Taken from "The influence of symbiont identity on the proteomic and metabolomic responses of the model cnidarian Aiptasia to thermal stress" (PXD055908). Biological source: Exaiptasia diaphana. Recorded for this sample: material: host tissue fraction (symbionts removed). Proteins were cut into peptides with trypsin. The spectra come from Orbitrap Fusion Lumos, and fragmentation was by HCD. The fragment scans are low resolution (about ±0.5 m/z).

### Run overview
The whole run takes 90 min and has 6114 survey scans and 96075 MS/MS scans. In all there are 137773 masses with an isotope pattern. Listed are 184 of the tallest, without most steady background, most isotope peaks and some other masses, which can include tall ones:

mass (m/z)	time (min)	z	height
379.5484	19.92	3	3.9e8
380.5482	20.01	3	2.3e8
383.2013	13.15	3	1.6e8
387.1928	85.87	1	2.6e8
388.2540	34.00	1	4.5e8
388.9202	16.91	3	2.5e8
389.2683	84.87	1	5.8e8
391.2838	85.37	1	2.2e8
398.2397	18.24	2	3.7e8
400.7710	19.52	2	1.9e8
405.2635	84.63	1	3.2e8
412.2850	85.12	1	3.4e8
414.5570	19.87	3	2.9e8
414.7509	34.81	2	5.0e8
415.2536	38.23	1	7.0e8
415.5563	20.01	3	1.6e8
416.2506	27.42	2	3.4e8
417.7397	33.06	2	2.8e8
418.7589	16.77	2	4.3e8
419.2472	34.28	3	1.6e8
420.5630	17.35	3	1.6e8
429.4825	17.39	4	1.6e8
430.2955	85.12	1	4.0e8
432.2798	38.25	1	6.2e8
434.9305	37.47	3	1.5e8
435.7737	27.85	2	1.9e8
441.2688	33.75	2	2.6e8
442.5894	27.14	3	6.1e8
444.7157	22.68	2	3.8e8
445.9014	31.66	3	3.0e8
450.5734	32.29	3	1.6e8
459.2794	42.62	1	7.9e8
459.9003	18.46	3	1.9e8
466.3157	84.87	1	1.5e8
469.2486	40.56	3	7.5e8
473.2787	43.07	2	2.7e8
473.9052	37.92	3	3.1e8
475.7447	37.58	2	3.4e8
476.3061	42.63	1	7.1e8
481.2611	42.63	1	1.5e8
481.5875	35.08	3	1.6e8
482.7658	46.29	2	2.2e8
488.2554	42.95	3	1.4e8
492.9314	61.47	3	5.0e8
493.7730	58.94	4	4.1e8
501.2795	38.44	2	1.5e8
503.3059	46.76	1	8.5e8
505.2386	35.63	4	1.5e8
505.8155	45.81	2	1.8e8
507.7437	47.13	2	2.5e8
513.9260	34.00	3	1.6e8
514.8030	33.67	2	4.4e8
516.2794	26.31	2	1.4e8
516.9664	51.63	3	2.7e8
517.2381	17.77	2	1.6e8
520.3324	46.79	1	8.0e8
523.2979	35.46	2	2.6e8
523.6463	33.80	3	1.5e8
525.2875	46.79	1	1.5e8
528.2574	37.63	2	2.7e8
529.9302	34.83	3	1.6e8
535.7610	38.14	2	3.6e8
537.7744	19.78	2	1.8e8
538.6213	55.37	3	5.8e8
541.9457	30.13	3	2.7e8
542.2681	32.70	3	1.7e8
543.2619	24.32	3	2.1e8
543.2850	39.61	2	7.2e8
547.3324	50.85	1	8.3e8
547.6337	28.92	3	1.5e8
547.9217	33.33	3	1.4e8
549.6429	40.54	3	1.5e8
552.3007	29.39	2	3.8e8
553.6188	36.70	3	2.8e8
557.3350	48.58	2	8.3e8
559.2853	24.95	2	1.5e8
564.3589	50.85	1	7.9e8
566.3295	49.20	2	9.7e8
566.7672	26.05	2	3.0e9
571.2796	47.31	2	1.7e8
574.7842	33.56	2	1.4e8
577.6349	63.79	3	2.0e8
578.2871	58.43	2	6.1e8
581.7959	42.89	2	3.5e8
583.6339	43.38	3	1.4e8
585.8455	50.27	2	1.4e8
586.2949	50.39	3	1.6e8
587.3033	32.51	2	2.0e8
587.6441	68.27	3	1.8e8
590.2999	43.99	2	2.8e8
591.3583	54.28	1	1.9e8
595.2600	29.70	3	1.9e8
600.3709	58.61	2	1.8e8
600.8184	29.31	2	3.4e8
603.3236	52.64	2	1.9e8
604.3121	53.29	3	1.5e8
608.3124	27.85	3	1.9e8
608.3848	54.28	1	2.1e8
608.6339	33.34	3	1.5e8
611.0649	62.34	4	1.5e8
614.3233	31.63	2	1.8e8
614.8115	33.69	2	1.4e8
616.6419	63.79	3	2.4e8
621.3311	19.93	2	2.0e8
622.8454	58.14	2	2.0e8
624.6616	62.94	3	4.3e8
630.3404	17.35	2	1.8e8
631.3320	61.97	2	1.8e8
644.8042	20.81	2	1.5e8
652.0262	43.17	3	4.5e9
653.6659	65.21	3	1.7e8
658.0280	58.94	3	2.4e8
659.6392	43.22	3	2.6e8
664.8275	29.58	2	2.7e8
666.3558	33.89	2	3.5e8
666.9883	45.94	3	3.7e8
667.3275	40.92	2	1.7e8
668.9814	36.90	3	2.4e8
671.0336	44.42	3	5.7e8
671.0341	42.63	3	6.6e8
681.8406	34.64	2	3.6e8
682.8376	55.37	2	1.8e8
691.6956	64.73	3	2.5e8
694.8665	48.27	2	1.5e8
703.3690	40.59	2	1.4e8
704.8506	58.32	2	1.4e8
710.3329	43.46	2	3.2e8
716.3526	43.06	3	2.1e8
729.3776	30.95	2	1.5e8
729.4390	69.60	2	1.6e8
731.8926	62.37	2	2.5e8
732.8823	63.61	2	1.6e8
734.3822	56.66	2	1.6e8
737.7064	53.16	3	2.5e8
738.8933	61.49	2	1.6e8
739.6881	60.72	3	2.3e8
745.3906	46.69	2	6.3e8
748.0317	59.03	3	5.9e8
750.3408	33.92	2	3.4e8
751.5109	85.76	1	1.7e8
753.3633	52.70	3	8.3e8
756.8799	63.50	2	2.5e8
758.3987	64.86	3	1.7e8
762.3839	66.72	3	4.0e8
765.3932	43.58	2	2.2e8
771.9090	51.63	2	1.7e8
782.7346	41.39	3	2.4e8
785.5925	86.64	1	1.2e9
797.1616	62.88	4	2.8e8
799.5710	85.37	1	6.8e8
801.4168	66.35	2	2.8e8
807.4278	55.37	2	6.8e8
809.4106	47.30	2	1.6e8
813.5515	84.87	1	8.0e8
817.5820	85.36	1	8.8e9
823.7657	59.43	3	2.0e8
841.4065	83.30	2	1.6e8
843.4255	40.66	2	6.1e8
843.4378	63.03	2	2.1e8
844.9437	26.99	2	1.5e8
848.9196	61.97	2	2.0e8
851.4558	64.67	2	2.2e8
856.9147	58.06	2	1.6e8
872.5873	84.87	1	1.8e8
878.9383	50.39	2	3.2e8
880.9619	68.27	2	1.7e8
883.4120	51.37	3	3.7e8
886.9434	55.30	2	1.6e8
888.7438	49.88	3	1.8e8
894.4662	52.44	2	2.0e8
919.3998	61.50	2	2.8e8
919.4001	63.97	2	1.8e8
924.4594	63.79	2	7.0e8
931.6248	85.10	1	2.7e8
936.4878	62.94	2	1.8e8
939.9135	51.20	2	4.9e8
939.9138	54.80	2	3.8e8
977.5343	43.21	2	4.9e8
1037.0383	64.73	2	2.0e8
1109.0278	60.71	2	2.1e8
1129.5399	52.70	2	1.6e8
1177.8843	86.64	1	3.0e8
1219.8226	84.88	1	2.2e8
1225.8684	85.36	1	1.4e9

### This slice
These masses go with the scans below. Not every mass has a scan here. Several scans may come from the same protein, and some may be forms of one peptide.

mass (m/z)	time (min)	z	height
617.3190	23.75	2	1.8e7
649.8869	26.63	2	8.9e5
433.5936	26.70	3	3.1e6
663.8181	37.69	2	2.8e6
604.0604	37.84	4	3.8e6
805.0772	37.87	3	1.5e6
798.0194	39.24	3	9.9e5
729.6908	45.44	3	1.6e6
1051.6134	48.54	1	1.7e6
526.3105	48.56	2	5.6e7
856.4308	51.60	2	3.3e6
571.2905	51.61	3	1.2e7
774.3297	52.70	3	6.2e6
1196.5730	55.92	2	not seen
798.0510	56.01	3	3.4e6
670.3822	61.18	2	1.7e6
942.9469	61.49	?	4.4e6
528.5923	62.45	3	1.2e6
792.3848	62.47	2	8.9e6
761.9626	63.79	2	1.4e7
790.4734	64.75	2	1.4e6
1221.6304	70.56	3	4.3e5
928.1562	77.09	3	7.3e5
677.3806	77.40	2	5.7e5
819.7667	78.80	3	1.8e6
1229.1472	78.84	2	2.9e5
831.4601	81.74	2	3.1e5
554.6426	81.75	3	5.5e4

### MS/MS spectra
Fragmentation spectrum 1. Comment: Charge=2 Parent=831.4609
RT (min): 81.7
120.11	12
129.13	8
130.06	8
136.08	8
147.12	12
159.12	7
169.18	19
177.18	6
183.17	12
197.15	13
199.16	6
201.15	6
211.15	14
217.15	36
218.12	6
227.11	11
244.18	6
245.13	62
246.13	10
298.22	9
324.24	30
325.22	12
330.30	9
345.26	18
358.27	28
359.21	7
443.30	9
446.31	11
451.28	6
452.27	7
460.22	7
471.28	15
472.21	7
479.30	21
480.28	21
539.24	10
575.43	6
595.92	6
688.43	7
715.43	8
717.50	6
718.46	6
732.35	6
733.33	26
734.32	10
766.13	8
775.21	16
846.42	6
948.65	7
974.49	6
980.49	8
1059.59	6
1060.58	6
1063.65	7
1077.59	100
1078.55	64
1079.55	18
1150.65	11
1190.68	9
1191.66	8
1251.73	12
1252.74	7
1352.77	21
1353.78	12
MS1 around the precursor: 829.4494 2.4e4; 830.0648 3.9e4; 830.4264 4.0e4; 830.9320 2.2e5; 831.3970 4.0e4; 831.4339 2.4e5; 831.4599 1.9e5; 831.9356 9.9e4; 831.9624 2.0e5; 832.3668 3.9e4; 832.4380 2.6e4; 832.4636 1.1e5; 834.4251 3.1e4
First choice: IPVTTSDFLLEWLK, 99%
Protein: Liprin-beta-1/2 coiled-coil domain-containing protein (A0A913Y3S5)
Fragment assignments: 1352.77 (y11), 775.21 (y13(2+)), 211.15 (b2), 1251.73 (y10), 183.17 (a2), 120.11 (imm. F), 1353.78 (y11+i), 147.12 (y1), 446.31 (y3), 1150.65 (y9), 129.13 (y1-H2O), 766.13 (y13-H2O(2+)), 159.12 (imm. W), 1063.65 (y8), 688.43 (y5), 948.65 (y7), 1252.74 (y10+i), 575.43 (y4), 1059.59 (a10), 717.50 (y12-H2O(2+)), 974.49 (b9)

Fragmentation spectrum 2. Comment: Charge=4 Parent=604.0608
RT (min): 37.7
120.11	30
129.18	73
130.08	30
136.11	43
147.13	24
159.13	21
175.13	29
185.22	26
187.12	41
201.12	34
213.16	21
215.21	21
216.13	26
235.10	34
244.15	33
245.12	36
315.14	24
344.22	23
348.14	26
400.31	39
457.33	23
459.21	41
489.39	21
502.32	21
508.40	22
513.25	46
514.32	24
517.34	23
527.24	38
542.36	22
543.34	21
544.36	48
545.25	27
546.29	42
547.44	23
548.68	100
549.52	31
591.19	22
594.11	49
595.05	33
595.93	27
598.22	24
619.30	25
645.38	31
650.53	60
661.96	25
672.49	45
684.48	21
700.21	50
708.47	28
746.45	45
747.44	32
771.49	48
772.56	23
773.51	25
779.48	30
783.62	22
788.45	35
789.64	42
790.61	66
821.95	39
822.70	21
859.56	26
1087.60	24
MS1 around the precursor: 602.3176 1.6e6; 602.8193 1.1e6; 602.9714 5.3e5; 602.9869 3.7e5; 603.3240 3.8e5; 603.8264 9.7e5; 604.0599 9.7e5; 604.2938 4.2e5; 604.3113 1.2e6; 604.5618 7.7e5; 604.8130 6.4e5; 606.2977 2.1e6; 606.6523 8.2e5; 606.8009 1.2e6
First choice: VKDAEEVPM[+15.9949]VLVGNKC[+57.0215]DLPQR, 99%
Protein: small monomeric GTPase (A0A913X460)
Fragment assignments: 548.68 (y14(3+)), 650.53 (y11(2+)), 700.21 (y12(2+)), 594.11 (y10(2+)), 544.36 (y9(2+)), 771.49 (b7), 513.25 (y4), 672.49 (b6), 821.95 (y14(2+)), 400.31 (y3), 788.45 (y6), 175.13 (y1), 773.51 (y13(2+)), 1087.60 (y9), 772.56 (b7+i), 508.40 (b9(2+))

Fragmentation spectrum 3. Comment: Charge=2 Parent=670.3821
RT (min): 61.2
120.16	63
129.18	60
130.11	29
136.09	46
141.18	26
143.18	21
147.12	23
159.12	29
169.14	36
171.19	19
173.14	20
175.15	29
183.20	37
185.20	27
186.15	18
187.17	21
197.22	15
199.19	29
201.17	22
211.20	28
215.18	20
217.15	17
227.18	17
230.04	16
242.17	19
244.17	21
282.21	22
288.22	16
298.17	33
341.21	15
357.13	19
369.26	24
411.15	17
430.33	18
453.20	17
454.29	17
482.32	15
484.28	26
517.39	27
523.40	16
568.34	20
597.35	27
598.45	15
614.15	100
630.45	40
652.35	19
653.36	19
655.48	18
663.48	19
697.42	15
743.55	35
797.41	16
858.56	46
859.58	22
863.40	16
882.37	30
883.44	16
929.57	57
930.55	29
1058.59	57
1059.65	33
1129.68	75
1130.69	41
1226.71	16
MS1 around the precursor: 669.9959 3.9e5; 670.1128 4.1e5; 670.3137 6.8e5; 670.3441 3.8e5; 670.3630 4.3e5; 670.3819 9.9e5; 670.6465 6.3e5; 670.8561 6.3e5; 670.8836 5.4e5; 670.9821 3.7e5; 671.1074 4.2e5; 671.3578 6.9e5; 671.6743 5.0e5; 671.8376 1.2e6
First choice: LPAEADILSLAAR, 99%
Protein: DZF domain-containing protein (A0A913XAQ4)
Fragment assignments: 614.15 (y12(2+)), 1129.68 (y11), 1058.59 (y10), 929.57 (y9), 858.56 (y8), 1130.69 (y11+i), 630.45 (y6), 183.20 (a2), 743.55 (y7), 1059.65 (y10+i), 930.55 (y9+i), 175.15 (y1), 211.20 (b2), 597.35 (b6), 517.39 (y5), 282.21 (b3), 859.58 (y8+i), 430.33 (y4), 411.15 (b4), 1226.71 (y12), 482.32 (b5)

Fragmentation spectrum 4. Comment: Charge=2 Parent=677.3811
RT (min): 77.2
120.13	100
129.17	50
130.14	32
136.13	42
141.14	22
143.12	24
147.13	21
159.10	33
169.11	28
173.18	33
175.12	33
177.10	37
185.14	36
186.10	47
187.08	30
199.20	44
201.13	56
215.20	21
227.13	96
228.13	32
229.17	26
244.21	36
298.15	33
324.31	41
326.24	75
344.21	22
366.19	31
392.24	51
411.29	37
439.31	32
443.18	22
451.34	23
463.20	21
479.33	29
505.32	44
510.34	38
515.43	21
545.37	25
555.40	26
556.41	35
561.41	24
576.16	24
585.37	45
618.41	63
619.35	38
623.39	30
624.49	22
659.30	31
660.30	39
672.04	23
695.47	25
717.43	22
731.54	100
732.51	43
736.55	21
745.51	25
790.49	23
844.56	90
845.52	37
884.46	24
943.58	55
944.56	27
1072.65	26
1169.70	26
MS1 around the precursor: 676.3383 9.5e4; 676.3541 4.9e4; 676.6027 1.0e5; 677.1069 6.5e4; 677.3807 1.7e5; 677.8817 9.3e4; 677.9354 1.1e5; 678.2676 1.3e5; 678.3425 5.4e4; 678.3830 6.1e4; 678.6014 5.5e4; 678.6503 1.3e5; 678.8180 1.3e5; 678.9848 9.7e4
First choice: [+42.0106]-AAPEVIIILGC[+57.0215]R, 99%
Protein: DUF218 domain-containing protein (A0A913Y4Z8)
Fragment assignments: 731.54 (y6), 844.56 (y7), 618.41 (y5), 943.58 (y8), 392.24 (y3), 585.37 (y10(2+)), 505.32 (y4), 732.51 (y6+i), 510.34 (b5), 845.52 (y7+i), 411.29 (b4), 185.14 (b2), 175.12 (y1), 366.19 (y6(2+)), 623.39 (b6), 944.56 (y8+i), 1169.70 (y10), 1072.65 (y9), 736.55 (b7)

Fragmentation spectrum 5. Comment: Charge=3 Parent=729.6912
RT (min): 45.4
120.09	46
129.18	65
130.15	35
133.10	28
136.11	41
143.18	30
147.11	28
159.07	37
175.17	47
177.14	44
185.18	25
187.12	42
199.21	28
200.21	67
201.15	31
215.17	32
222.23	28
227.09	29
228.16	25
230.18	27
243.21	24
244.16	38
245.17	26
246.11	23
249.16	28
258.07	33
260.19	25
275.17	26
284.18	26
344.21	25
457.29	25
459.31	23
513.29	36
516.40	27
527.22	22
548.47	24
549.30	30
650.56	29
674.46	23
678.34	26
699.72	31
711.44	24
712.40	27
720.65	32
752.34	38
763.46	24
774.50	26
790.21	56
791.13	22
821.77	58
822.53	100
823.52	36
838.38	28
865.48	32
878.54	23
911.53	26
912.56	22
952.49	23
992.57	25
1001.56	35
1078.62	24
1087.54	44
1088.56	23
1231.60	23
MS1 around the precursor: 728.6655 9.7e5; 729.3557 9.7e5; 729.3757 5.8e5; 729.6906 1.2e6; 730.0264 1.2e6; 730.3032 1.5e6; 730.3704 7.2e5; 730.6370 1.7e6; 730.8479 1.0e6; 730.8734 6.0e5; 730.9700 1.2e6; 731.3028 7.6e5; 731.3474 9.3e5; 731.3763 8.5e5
First choice: DAEEVPM[+15.9949]VLVGNKC[+57.0215]DLPQR with an M+1 precursor, 80%
Protein: small monomeric GTPase (A0A913X460), if the peptide is right
Fragment assignments: 821.77 (y14(2+)), 175.17 (y1), 1087.54 (y9), 187.12 (b2), 159.07 (a2), 513.29 (y4), 699.72 (y12(2+) or b13(2+)), 650.56 (y11(2+)), 548.47 (y14(3+)), 1088.56 (y9+i)

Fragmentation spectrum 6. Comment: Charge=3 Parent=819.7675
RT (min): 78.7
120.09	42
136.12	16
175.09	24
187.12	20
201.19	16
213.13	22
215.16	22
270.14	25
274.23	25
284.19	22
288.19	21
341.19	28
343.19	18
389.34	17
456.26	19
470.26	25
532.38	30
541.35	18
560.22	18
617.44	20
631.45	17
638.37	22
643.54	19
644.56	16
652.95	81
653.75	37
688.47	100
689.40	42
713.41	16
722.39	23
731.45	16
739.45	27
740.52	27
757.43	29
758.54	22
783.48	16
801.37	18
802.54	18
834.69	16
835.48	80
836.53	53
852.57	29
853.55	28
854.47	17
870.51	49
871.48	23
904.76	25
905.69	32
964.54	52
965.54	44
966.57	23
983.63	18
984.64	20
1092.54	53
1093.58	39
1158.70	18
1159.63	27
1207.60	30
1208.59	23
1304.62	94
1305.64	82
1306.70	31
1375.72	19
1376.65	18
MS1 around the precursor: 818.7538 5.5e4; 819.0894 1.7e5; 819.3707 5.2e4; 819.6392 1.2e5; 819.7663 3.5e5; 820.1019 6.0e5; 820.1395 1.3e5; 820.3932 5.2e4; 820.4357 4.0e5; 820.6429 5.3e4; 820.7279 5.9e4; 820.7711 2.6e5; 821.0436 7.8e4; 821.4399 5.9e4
First choice: ITSILDNLIVAPDGAEFGVEEVR, 99%
Protein: DZF domain-containing protein (A0A913XAQ4)
Fragment assignments: 688.47 (y6 or y13(2+)), 1304.62 (y12), 1305.64 (y12+i), 652.95 (y12(2+)), 835.48 (y7), 836.53 (y7+i), 1092.54 (y10), 964.54 (y8), 870.51 (b8), 120.09 (imm. F), 1093.58 (y10+i), 532.38 (y4), 1207.60 (y11), 852.57 (b8-H2O), 757.43 (b7), 739.45 (b7-H2O), 274.23 (y2), 175.09 (y1), 871.48 (b8+i), 1208.59 (y11+i), 215.16 (b2), 284.19 (b3-H2O), 187.12 (a2), 1375.72 (y13), 643.54 (b6), 983.63 (b9), 1376.65 (y13+i), 631.45 (y5)

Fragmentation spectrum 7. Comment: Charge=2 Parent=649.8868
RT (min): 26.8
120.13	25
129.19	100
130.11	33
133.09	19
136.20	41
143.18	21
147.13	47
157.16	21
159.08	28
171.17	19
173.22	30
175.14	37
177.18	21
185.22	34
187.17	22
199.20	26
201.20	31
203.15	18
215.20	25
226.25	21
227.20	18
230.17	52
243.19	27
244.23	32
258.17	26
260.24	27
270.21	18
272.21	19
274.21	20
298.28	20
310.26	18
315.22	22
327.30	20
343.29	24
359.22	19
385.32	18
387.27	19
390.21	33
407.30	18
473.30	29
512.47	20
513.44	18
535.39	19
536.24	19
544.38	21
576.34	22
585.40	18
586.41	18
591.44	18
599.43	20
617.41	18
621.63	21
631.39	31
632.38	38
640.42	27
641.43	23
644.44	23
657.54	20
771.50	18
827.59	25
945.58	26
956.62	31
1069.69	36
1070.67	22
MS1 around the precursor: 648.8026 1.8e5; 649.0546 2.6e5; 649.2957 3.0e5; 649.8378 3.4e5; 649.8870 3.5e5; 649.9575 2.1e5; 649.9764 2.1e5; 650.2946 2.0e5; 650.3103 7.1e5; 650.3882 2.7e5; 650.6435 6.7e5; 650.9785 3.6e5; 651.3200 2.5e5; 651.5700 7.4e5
First choice: TQLEGIIAPTKK, 99%
Protein: 33 kDa inner dynein arm light chain, axonemal (A0A913YGQ4)
Fragment assignments: 129.19 (y1-H2O), 230.17 (b2), 147.13 (y1), 1069.69 (y10), 956.62 (y9), 473.30 (y4), 640.42 (y6-NH3), 258.17 (y2-NH3), 827.59 (y8), 343.29 (b3), 315.22 (a3), 1070.67 (y10+i), 544.38 (y5), 657.54 (y6), 599.43 (y11(2+)), 535.39 (y10(2+)), 359.22 (y3-NH3)

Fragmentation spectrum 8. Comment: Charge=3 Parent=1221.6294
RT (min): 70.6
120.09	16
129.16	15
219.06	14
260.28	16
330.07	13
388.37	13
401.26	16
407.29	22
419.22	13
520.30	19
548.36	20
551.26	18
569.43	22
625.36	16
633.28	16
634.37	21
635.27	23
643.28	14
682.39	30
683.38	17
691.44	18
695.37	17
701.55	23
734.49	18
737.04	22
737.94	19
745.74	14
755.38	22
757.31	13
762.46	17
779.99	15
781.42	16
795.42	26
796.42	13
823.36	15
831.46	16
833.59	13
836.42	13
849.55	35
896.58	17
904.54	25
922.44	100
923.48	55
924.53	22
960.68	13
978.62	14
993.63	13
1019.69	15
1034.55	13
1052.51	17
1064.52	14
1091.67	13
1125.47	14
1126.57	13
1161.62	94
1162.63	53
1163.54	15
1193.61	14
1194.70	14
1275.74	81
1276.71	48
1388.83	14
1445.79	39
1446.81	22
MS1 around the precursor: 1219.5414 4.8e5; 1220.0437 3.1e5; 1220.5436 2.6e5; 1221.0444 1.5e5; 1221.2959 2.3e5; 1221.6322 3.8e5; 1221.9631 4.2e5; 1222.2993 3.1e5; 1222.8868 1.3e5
First choice: FAAEEFKVPPDTSAIITNDGIGINPSQSAGNIFLK with an M+1 precursor, 98%
Protein: Ubiquitin-fold modifier 1 (A0A913XVZ3)
Fragment assignments: 922.44 (b8), 1161.62 (y11), 1275.74 (y12), 923.48 (b8+i), 1162.63 (y11+i), 1276.71 (y12+i), 1445.79 (y14), 849.55 (y8), 795.42 (a7), 904.54 (b8-H2O), 407.29 (y3), 1446.81 (y14+i), 634.37 (y5), 548.36 (b5), 520.30 (y4 or a5), 691.44 (y6), 762.46 (y7), 1052.51 (b20(2+)), 695.37 (b6), 260.28 (y2), 120.09 (imm. F), 831.46 (y8-H2O), 401.26 (b4-H2O), 823.36 (b7), 129.16 (y1-H2O), 779.99 (y15(2+)), 1064.52 (y10), 1388.83 (y13), 219.06 (b2), 419.22 (b4)

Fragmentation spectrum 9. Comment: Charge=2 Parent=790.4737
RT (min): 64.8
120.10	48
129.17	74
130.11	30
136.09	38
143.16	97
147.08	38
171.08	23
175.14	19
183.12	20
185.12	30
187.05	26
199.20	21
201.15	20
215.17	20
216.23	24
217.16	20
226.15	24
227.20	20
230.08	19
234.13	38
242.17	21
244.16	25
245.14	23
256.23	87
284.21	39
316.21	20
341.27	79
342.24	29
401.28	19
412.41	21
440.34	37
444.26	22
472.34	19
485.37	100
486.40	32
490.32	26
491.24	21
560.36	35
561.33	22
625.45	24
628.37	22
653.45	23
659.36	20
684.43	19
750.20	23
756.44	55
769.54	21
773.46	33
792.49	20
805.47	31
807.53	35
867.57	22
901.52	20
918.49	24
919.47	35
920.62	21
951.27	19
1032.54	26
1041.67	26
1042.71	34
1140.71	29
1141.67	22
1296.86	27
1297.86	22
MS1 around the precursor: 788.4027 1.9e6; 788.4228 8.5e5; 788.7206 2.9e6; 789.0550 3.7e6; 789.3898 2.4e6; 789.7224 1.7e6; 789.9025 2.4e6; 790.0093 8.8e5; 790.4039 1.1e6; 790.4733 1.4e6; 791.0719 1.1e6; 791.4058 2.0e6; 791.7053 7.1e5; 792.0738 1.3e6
First choice: [+57.0215]-LLGVVGTDVALPQLK, 90%
Protein: VWFA domain-containing protein (A0A913YL33)
Fragment assignments: 485.37 (y4), 143.16 (a1), 256.23 (a2), 341.27 (b3), 129.17 (y1-H2O), 284.21 (b2), 147.08 (y1), 440.34 (b4), 486.40 (y4+i), 1140.71 (y11), 1296.86 (y13), 1041.67 (y10), 171.08 (b1), 1297.86 (y13+i), 1141.67 (y11+i), 412.41 (a4), 242.17 (y2-H2O)

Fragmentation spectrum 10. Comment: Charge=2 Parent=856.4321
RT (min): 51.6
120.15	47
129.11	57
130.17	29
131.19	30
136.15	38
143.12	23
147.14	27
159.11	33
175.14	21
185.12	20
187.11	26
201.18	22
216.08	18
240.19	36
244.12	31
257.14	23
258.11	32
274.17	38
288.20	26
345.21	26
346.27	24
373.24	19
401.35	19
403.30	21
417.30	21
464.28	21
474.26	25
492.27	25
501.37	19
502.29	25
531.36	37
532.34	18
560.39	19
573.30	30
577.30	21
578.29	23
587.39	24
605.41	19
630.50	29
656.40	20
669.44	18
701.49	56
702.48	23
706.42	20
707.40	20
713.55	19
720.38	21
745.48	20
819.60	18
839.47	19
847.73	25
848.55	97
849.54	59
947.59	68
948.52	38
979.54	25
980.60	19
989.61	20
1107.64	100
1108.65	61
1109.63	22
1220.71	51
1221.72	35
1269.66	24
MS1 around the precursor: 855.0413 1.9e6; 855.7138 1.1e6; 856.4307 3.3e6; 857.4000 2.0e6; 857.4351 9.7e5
First choice: TGEGFLC[+57.0215]VFAVNNRK, 99%
Protein: small monomeric GTPase (A0A913X460)
Fragment assignments: 1107.64 (y9), 848.55 (y7), 947.59 (y8), 1108.65 (y9+i), 849.54 (y7+i), 129.11 (y1-H2O), 701.49 (y6), 1220.71 (y10), 120.15 (imm. F), 948.52 (y8+i), 531.36 (y4), 1221.72 (y10+i), 159.11 (b2), 131.19 (a2), 630.50 (y5), 147.14 (y1), 345.21 (b4), 288.20 (b3), 847.73 (precursor-H2O(2+)), 492.27 (b5), 474.26 (b5-H2O), 587.39 (b6-H2O), 702.48 (y6+i), 417.30 (y3), 464.28 (a5), 577.30 (a6), 605.41 (b6)

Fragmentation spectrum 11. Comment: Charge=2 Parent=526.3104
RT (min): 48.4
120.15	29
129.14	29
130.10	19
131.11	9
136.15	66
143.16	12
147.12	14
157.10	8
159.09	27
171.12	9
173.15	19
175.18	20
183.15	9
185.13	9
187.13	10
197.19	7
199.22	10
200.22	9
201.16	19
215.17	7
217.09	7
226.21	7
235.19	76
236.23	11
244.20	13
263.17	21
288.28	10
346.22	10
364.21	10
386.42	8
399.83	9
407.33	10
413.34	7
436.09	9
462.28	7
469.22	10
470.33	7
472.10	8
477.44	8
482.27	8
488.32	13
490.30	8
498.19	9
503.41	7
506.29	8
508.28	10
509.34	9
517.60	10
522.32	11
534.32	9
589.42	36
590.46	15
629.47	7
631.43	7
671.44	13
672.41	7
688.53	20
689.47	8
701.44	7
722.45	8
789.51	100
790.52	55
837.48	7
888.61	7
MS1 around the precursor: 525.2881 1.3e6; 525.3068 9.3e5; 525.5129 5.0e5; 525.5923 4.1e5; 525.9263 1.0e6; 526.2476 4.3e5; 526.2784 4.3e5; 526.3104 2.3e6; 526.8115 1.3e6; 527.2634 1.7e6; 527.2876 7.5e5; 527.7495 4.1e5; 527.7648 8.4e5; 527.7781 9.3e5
First choice: YVTVTSLLR, 99%
Protein: Uncharacterized protein (A0A913YUK6)
Fragment assignments: 789.51 (y7), 235.19 (a2), 790.52 (y7+i), 589.42 (y5), 263.17 (b2), 688.53 (y6), 175.18 (y1), 590.46 (y5+i), 671.44 (y6-NH3), 488.32 (y4), 288.28 (y2), 364.21 (b3), 517.60 (precursor-H2O(2+)), 346.22 (b3-H2O), 689.47 (y6+i), 157.10 (y1-H2O), 386.42 (y7-H2O(2+)), 672.41 (y6-NH3+i), 888.61 (y8)

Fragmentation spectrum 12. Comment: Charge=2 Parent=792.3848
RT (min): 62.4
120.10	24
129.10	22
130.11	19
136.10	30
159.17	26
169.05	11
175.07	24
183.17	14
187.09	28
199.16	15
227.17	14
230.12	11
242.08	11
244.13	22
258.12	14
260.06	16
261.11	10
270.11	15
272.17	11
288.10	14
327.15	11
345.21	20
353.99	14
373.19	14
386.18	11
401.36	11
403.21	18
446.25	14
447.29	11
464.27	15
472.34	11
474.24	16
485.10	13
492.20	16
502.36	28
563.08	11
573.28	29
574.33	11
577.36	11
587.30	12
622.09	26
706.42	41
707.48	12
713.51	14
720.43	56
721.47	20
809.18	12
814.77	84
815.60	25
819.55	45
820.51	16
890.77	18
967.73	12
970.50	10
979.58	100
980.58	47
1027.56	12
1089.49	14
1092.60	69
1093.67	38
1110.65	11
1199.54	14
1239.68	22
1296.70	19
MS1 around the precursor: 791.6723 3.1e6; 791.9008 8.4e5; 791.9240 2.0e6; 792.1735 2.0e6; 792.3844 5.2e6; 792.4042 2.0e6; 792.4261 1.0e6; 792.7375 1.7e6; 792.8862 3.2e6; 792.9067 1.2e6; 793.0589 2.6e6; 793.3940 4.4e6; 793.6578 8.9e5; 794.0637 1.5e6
Relative to scan 10, this peptide measures about 128.09 Da lighter. Shared peaks include that scan's b2, b3, b4 and b5. Moved by the same mass: scan 10's y4 to 403.21 (y3 here), y5 to 502.36 (y4 here), y6 to 573.28 (y5 here), y7 to 720.43 (y6 here), y8 to 819.55 (y7 here).
First choice: TGEGFLC[+57.0215]VFAVNNR, 99%
Protein: small monomeric GTPase (A0A913X460)
Fragment assignments: 979.58 (y8), 1092.60 (y9), 720.43 (y6), 980.58 (y8+i), 819.55 (y7), 1093.67 (y9+i), 573.28 (y5), 502.36 (y4), 159.17 (b2), 175.07 (y1), 120.10 (imm. F), 1239.68 (y10), 721.47 (y6+i), 345.21 (b4), 1296.70 (y11), 403.21 (y3), 474.24 (b5-H2O), 820.51 (y7+i), 492.20 (b5), 464.27 (a5), 270.11 (b3-H2O), 288.10 (b3), 713.51 (y12(2+)), 587.30 (b6-H2O), 327.15 (b4-H2O), 577.36 (a6), 574.33 (y5+i), 386.18 (y3-NH3), 272.17 (y2-NH3)

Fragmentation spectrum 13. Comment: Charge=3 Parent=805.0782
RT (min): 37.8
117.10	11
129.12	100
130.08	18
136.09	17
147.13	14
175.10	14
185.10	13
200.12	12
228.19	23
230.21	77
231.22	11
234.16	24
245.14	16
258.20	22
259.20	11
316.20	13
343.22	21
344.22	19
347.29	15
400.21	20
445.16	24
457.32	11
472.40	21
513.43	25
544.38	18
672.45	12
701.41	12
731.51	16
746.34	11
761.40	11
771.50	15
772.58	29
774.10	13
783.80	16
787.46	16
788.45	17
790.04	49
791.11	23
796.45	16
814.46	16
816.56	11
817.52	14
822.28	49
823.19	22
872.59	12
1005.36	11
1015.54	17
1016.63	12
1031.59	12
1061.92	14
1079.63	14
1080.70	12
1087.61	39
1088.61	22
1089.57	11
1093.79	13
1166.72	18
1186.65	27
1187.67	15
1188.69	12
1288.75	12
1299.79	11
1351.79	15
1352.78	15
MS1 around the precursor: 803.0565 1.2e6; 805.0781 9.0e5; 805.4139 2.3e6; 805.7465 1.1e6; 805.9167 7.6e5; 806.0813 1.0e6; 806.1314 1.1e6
Same neutral mass as scan 2, at another charge and at about the same time. Shared peaks include scan 2's b7, y1, y3, y4, y6, y9, y9(2+) and y14(2+).
First choice: VKDAEEVPM[+15.9949]VLVGNKC[+57.0215]DLPQR, 99%
Protein: small monomeric GTPase (A0A913X460)
Fragment assignments: 822.28 (y14(2+)), 1087.61 (y9), 1186.65 (y10), 513.43 (y4), 228.19 (b2), 1088.61 (y9+i), 343.22 (b3), 400.21 (y3), 544.38 (y9(2+)), 1015.54 (b9), 788.45 (y6), 1187.67 (y10+i), 771.50 (b7), 175.10 (y1), 1093.79 (y19(2+)), 672.45 (b6), 1016.63 (b9+i), 1299.79 (y11)

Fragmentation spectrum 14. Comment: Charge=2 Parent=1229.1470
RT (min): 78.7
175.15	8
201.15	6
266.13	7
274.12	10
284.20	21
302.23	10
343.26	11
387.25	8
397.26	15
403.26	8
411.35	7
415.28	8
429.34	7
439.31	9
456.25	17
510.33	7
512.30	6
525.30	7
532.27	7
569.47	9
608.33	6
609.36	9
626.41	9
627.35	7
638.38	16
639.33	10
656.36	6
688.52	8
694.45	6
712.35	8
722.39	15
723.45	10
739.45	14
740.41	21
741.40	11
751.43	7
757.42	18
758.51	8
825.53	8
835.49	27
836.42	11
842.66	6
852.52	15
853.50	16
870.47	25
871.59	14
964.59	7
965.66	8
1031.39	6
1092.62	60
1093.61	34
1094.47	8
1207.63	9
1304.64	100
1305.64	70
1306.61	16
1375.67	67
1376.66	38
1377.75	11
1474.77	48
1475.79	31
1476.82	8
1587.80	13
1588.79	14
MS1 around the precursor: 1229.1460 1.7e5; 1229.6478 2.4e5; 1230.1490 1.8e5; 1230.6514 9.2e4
Same neutral mass as scan 6, at another charge and at about the same time. The peaks in common include that scan's y1, y4, y7, y8, y10, y11, y12 and y13.
First choice: ITSILDNLIVAPDGAEFGVEEVR, 99%
Protein: DZF domain-containing protein (A0A913XAQ4)
Fragment assignments: 1304.64 (y12), 1305.64 (y12+i), 1375.67 (y13), 1092.62 (y10), 1474.77 (y14), 1376.66 (y13+i), 1093.61 (y10+i), 1475.79 (y14+i), 835.49 (y7), 870.47 (b8), 284.20 (b3-H2O), 740.41 (b7-NH3), 757.42 (b7), 853.50 (b8-NH3), 852.52 (b8-H2O), 397.26 (b4-H2O), 1588.79 (y15+i), 871.59 (b8+i), 739.45 (b7-H2O), 1587.80 (y15), 836.42 (y7+i), 741.40 (b7-NH3+i), 274.12 (y2 or a3), 302.23 (b3), 1207.63 (y11), 626.41 (b6-NH3), 688.52 (y6 or y13(2+)), 175.15 (y1), 387.25 (a4), 403.26 (y3), 758.51 (b7+i), 415.28 (b4), 532.27 (y4), 510.33 (b5-H2O), 964.59 (y8)

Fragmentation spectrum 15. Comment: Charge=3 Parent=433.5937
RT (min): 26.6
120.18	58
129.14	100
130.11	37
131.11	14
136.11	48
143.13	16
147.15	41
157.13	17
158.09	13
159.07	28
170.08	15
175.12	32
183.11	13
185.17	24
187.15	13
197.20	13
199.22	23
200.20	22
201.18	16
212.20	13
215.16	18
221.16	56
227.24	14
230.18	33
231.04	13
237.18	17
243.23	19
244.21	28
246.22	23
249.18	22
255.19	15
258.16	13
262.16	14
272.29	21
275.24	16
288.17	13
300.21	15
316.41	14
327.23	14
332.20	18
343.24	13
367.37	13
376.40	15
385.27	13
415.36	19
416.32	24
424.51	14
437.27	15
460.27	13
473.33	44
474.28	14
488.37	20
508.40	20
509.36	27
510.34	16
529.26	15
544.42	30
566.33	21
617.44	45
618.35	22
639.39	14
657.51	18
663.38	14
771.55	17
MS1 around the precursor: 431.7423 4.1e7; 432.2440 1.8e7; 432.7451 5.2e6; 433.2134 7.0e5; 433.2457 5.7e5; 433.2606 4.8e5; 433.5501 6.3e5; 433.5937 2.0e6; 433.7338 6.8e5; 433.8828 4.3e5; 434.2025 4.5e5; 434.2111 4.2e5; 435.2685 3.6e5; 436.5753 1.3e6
The same neutral mass as scan 7, in a different charge state and at about the same time. The peaks in common include scan 7's b2, b3, y1, y4, y5 and y6.
First choice: TQLEGIIAPTKK, 99%
Protein: 33 kDa inner dynein arm light chain, axonemal (A0A913YGQ4)
Fragment assignments: 129.14 (y1-H2O), 473.33 (y4), 147.15 (y1), 230.18 (b2), 544.42 (y5), 657.51 (y6), 275.24 (y2), 529.26 (b5), 376.40 (y3), 474.28 (y4+i), 343.24 (b3)

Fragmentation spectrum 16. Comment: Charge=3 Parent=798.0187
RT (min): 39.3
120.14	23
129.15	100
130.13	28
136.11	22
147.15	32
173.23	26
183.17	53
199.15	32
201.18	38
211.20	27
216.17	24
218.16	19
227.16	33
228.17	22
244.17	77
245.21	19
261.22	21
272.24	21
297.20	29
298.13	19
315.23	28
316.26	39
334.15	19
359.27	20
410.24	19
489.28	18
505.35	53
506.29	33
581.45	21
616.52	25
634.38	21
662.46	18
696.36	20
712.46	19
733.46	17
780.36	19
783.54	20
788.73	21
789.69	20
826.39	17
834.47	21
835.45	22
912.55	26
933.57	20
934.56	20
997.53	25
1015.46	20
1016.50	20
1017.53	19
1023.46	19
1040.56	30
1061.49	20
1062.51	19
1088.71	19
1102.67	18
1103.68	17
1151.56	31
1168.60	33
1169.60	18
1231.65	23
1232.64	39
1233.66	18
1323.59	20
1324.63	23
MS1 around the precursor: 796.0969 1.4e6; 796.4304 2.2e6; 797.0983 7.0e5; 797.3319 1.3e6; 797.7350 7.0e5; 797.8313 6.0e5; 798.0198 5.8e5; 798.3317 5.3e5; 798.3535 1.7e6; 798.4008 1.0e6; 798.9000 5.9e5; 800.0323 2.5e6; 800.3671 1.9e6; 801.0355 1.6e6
First choice: none found

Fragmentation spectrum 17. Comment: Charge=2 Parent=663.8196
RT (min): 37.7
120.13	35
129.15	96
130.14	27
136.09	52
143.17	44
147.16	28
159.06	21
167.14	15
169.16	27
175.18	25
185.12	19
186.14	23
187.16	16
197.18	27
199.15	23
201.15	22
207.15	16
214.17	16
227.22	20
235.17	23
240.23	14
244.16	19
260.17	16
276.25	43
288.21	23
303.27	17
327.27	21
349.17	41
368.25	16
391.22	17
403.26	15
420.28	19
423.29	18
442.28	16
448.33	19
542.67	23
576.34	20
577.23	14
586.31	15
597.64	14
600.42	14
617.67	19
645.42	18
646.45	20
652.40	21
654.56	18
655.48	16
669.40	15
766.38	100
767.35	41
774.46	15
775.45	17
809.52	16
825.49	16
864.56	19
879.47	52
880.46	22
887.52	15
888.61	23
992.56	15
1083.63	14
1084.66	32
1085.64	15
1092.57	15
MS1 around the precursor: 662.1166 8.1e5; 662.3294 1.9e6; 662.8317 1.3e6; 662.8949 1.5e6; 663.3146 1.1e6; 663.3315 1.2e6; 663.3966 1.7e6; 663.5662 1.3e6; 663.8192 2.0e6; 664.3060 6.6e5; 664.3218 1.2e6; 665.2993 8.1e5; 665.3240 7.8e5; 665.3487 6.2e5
First choice: YANVLPYDDTR, 99%
Protein: protein-tyrosine-phosphatase (A0A913XYX9)
Fragment assignments: 766.38 (y6), 879.47 (y7), 276.25 (y2), 349.17 (b3), 767.35 (y6+i), 175.18 (y1), 235.17 (b2), 880.46 (y7+i), 448.33 (b4), 420.28 (a4), 391.22 (y3), 207.15 (a2), 669.40 (y5), 1092.57 (y9)

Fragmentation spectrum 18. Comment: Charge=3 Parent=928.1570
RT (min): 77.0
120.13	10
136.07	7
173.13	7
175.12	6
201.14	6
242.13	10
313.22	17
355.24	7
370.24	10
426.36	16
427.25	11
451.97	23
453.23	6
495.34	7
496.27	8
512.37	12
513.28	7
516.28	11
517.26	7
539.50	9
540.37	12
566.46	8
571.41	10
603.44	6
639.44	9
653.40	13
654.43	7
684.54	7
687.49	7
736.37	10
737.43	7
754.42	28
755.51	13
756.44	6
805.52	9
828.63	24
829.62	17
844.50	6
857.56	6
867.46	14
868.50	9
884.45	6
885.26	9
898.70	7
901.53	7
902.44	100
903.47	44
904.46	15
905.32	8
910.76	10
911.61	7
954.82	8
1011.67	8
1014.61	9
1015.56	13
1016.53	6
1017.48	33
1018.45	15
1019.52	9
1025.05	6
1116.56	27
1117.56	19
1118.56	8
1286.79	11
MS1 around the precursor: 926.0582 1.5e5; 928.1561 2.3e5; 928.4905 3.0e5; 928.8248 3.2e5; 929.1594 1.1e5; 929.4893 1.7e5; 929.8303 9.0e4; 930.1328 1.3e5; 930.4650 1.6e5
First choice: ALQLLSAGLFLPGSQGIVDPC[+57.0215]EGGQVR, 99%
Protein: DZF domain-containing protein (A0A913XAQ4)
Fragment assignments: 902.44 (y8), 903.47 (y8+i), 1017.48 (y9), 754.42 (b8), 1116.56 (y10), 828.63 (y16(2+)), 451.97 (y8(2+)), 1117.56 (y10+i), 313.22 (b3), 426.36 (b4), 1018.45 (y9+i), 867.46 (b9), 755.51 (b8+i), 1286.79 (y12), 516.28 (y5), 736.37 (b8-H2O), 120.13 (imm. F), 885.26 (y17(2+)), 1014.61 (b10), 539.50 (b5), 805.52 (y7), 868.50 (b9+i), 175.12 (y1), 884.45 (y8-H2O)

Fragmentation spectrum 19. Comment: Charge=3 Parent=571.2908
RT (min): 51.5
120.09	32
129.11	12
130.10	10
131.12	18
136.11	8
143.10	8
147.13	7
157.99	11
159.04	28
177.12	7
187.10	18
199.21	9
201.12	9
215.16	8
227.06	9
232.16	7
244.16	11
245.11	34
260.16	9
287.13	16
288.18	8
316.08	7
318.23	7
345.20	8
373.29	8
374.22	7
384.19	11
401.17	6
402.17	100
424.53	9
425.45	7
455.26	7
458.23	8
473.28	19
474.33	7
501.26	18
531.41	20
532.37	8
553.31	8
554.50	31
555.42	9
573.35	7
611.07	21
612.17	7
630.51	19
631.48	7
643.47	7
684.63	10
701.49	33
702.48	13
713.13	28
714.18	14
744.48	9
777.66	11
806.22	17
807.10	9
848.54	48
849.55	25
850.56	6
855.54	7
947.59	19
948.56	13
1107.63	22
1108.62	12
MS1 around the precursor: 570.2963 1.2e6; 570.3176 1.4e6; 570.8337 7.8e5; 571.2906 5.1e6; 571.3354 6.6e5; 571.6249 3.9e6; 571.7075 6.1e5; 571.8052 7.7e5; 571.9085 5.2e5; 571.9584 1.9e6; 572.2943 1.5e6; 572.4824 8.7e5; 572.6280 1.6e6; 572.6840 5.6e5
The same neutral mass as scan 10, in a different charge state and at about the same time. The peaks in common include scan 10's b4, y1, y4, y5, y6, y7, y8 and y9.
First choice: TGEGFLC[+57.0215]VFAVNNRK, 99%
Protein: small monomeric GTPase (A0A913X460)
Fragment assignments: 848.54 (y7), 701.49 (y6), 120.09 (imm. F), 554.50 (y9(2+)), 159.04 (b2), 713.13 (y12(2+)), 849.55 (y7+i), 1107.63 (y9), 611.07 (y10(2+)), 531.41 (y4), 947.59 (y8), 630.51 (y5), 131.12 (a2), 806.22 (y14(2+)), 702.48 (y6+i), 948.56 (y8+i), 129.11 (y1-H2O), 1108.62 (y9+i), 777.66 (y13(2+)), 684.63 (y11(2+)), 260.16 (a3), 532.37 (y4+i), 345.20 (b4), 147.13 (y1), 631.48 (y5+i)

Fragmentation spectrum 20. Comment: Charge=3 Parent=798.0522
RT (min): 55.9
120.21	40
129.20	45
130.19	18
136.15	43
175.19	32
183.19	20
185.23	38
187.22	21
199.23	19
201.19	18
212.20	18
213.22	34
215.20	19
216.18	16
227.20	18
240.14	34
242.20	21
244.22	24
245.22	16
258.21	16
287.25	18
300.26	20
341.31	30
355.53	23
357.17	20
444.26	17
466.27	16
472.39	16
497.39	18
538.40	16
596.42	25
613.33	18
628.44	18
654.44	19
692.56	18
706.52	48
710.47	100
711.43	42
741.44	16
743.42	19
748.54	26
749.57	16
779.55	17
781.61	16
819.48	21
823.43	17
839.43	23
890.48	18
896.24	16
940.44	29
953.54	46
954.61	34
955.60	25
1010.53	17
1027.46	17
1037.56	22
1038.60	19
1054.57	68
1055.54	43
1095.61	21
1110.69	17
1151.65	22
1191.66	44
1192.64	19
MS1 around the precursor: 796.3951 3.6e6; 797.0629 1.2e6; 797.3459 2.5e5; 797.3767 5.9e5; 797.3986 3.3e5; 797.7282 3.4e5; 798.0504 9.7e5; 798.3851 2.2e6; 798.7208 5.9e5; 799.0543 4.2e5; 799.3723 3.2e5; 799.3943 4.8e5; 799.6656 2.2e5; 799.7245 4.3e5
First choice: VLSPGSDSPIGNDVTNEPFYQR, 99%
Protein: VWFA domain-containing protein (A0A913YL33)
Fragment assignments: 710.47 (y5), 1054.57 (y8), 953.54 (y7 or b10), 1055.54 (y8+i), 136.15 (imm. Y), 711.43 (y5+i), 120.21 (imm. F), 185.23 (a2), 213.22 (b2), 175.19 (y1), 839.43 (y6), 1037.56 (y8-NH3), 300.26 (b3), 743.42 (b8), 890.48 (b18(2+)), 613.33 (y4), 1010.53 (b11), 466.27 (y3)

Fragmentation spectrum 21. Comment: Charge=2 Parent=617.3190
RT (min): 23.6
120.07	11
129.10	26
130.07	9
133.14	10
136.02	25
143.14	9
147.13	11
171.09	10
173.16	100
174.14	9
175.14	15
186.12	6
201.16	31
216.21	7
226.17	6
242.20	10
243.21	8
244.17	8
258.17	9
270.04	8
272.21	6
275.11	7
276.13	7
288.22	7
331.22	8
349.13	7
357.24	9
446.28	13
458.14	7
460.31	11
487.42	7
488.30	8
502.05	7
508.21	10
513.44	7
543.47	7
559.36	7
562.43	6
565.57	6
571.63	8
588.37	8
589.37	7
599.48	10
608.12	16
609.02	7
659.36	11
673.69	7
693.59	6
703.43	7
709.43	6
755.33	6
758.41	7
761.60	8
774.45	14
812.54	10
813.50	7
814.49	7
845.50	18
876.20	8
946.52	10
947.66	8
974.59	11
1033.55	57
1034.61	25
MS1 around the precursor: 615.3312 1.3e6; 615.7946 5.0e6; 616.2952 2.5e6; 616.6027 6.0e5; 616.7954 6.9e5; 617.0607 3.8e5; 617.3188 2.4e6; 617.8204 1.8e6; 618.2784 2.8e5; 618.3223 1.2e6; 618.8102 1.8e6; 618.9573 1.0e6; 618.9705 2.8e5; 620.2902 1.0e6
First choice: TVSTADAQELAK, 99%
Protein: small monomeric GTPase (A0A913X460)
Fragment assignments: 173.16 (a2), 1033.55 (y10), 201.16 (b2), 129.10 (y1-H2O), 1034.61 (y10+i), 845.50 (y8), 774.45 (y7), 659.36 (y6), 460.31 (y4 or b5), 147.13 (y1), 946.52 (y9), 588.37 (y5), 331.22 (y3), 288.22 (b3)

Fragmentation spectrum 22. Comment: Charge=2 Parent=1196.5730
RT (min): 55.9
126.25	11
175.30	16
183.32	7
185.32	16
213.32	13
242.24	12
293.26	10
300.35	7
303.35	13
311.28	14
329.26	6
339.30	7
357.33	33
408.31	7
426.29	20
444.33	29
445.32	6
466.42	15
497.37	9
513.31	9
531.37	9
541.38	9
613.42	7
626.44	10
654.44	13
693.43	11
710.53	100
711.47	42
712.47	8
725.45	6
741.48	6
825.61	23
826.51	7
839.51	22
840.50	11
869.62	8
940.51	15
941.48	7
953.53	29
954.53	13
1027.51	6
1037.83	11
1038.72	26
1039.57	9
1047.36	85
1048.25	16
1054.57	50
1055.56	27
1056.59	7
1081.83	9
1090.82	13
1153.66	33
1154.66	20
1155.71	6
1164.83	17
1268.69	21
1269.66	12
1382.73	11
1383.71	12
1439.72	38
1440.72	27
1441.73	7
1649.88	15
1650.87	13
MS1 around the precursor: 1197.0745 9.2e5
Same neutral mass as scan 20, in a different charge state and at about the same time. The peaks in common include scan 20's b2, b3, y1, y3, y4, y5, y6 and y8.
First choice: VLSPGSDSPIGNDVTNEPFYQR, 99%
Protein: VWFA domain-containing protein (A0A913YL33)
Fragment assignments: 710.53 (y5), 1047.36 (y19(2+)), 1054.57 (y8), 711.47 (y5+i), 1439.72 (y12), 1153.66 (y9), 953.53 (y7 or b10), 1440.72 (y12+i), 1055.56 (y8+i), 825.61 (y14(2+)), 839.51 (y6), 1268.69 (y10), 1154.66 (y9+i), 426.29 (a5), 175.30 (y1), 185.32 (a2), 1649.88 (y14), 466.42 (y3), 213.32 (b2), 1650.87 (y14+i), 303.35 (y2), 1090.82 (y20(2+)), 1269.66 (y10+i), 1383.71 (y11+i), 1382.73 (y11), 693.43 (y5-NH3), 840.50 (b9), 541.38 (b6), 1081.83 (y20-H2O(2+)), 513.31 (a6), 300.35 (b3), 613.42 (y4), 725.45 (b8-H2O)

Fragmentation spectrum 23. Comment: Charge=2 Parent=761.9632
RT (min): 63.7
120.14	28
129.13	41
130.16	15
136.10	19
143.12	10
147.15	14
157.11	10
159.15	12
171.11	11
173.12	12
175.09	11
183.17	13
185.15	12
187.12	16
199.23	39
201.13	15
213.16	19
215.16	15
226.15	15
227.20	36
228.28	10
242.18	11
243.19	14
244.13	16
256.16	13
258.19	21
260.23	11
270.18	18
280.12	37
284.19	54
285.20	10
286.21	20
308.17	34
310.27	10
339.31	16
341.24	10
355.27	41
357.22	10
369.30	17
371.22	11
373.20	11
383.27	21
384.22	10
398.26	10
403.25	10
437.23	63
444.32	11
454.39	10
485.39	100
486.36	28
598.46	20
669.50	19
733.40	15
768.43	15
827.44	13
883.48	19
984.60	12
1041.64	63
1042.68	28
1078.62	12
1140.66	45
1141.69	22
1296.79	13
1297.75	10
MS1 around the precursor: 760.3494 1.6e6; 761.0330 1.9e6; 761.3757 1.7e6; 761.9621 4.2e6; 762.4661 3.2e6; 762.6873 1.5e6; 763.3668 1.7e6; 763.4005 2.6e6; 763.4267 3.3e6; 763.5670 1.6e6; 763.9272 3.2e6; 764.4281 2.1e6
Against scan 9, this peptide measures about 57.02 Da lighter. Shared peaks include that scan's y1, y4, y10, y11 and y13. Moved by the same mass: scan 9's b2 to 227.20, b3 to 284.19, b4 to 383.27.
First choice: LLGVVGTDVALPQLK, 99%
Protein: VWFA domain-containing protein (A0A913YL33)
Fragment assignments: 485.39 (y4), 1041.64 (y10), 284.19 (b3), 1140.66 (y11), 129.13 (y1-H2O), 355.27 (a4), 199.23 (a2), 227.20 (b2), 486.36 (y4+i), 1042.68 (y10+i), 1141.69 (y11+i), 383.27 (b4), 598.46 (y5), 669.50 (y6), 883.48 (y8), 768.43 (y7), 243.19 (y2-NH3), 147.15 (y1), 256.16 (a3), 1296.79 (y13), 984.60 (y9), 242.18 (y2-H2O), 371.22 (y3-NH3), 260.23 (y2), 454.39 (a5), 1297.75 (y13+i)

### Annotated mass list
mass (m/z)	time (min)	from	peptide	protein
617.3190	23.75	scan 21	TVSTADAQELAK	small monomeric GTPase (A0A913X460)
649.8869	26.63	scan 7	TQLEGIIAPTKK	33 kDa inner dynein arm light chain, axonemal (A0A913YGQ4)
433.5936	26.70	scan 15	TQLEGIIAPTKK	33 kDa inner dynein arm light chain, axonemal (A0A913YGQ4)
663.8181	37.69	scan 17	YANVLPYDDTR	protein-tyrosine-phosphatase (A0A913XYX9)
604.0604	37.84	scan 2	VKDAEEVPM[+15.9949]VLVGNKC[+57.0215]DLPQR	small monomeric GTPase (A0A913X460)
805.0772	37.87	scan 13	VKDAEEVPM[+15.9949]VLVGNKC[+57.0215]DLPQR	small monomeric GTPase (A0A913X460)
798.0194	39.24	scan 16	unassigned	-
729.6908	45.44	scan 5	DAEEVPM[+15.9949]VLVGNKC[+57.0215]DLPQR with an M+1 precursor (uncertain)	small monomeric GTPase (A0A913X460), if the peptide is right
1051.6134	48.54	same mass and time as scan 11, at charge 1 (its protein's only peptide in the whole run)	YVTVTSLLR	Uncharacterized protein (A0A913YUK6) (rests on one peptide)
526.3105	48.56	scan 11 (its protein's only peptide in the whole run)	YVTVTSLLR	Uncharacterized protein (A0A913YUK6) (rests on one peptide)
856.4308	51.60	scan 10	TGEGFLC[+57.0215]VFAVNNRK	small monomeric GTPase (A0A913X460)
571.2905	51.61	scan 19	TGEGFLC[+57.0215]VFAVNNRK	small monomeric GTPase (A0A913X460)
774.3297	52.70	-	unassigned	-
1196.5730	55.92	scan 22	VLSPGSDSPIGNDVTNEPFYQR	VWFA domain-containing protein (A0A913YL33)
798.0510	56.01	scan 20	VLSPGSDSPIGNDVTNEPFYQR	VWFA domain-containing protein (A0A913YL33)
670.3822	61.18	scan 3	LPAEADILSLAAR	DZF domain-containing protein (A0A913XAQ4)
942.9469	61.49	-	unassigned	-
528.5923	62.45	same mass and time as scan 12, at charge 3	TGEGFLC[+57.0215]VFAVNNR	small monomeric GTPase (A0A913X460)
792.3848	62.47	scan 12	TGEGFLC[+57.0215]VFAVNNR	small monomeric GTPase (A0A913X460)
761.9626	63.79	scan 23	LLGVVGTDVALPQLK	VWFA domain-containing protein (A0A913YL33)
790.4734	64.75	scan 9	[+57.0215]-LLGVVGTDVALPQLK	VWFA domain-containing protein (A0A913YL33)
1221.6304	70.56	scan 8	FAAEEFKVPPDTSAIITNDGIGINPSQSAGNIFLK with an M+1 precursor	Ubiquitin-fold modifier 1 (A0A913XVZ3)
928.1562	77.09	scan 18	ALQLLSAGLFLPGSQGIVDPC[+57.0215]EGGQVR	DZF domain-containing protein (A0A913XAQ4)
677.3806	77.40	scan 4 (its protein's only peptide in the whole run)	[+42.0106]-AAPEVIIILGC[+57.0215]R	DUF218 domain-containing protein (A0A913Y4Z8) (rests on one peptide)
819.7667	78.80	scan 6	ITSILDNLIVAPDGAEFGVEEVR	DZF domain-containing protein (A0A913XAQ4)
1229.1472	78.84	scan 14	ITSILDNLIVAPDGAEFGVEEVR	DZF domain-containing protein (A0A913XAQ4)
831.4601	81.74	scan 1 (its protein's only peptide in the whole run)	IPVTTSDFLLEWLK	Liprin-beta-1/2 coiled-coil domain-containing protein (A0A913Y3S5) (rests on one peptide)
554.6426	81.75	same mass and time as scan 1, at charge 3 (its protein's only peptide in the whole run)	IPVTTSDFLLEWLK	Liprin-beta-1/2 coiled-coil domain-containing protein (A0A913Y3S5) (rests on one peptide)

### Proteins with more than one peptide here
- Scans 2, 10, 12, 13, 19 and 21: 4 peptides of small monomeric GTPase (A0A913X460). These scans cover residues 74-88 and 103-135 of its 185 residues. Scan 5 may belong here too.
- Scans 3, 6, 14 and 18: 3 peptides of DZF domain-containing protein (A0A913XAQ4). These scans cover residues 147-169, 195-207 and 344-370 of its 468 residues.
- Scans 9, 20, 22 and 23: 2 peptides of VWFA domain-containing protein (A0A913YL33). These scans cover residues 471-485 and 727-748 of its 868 residues.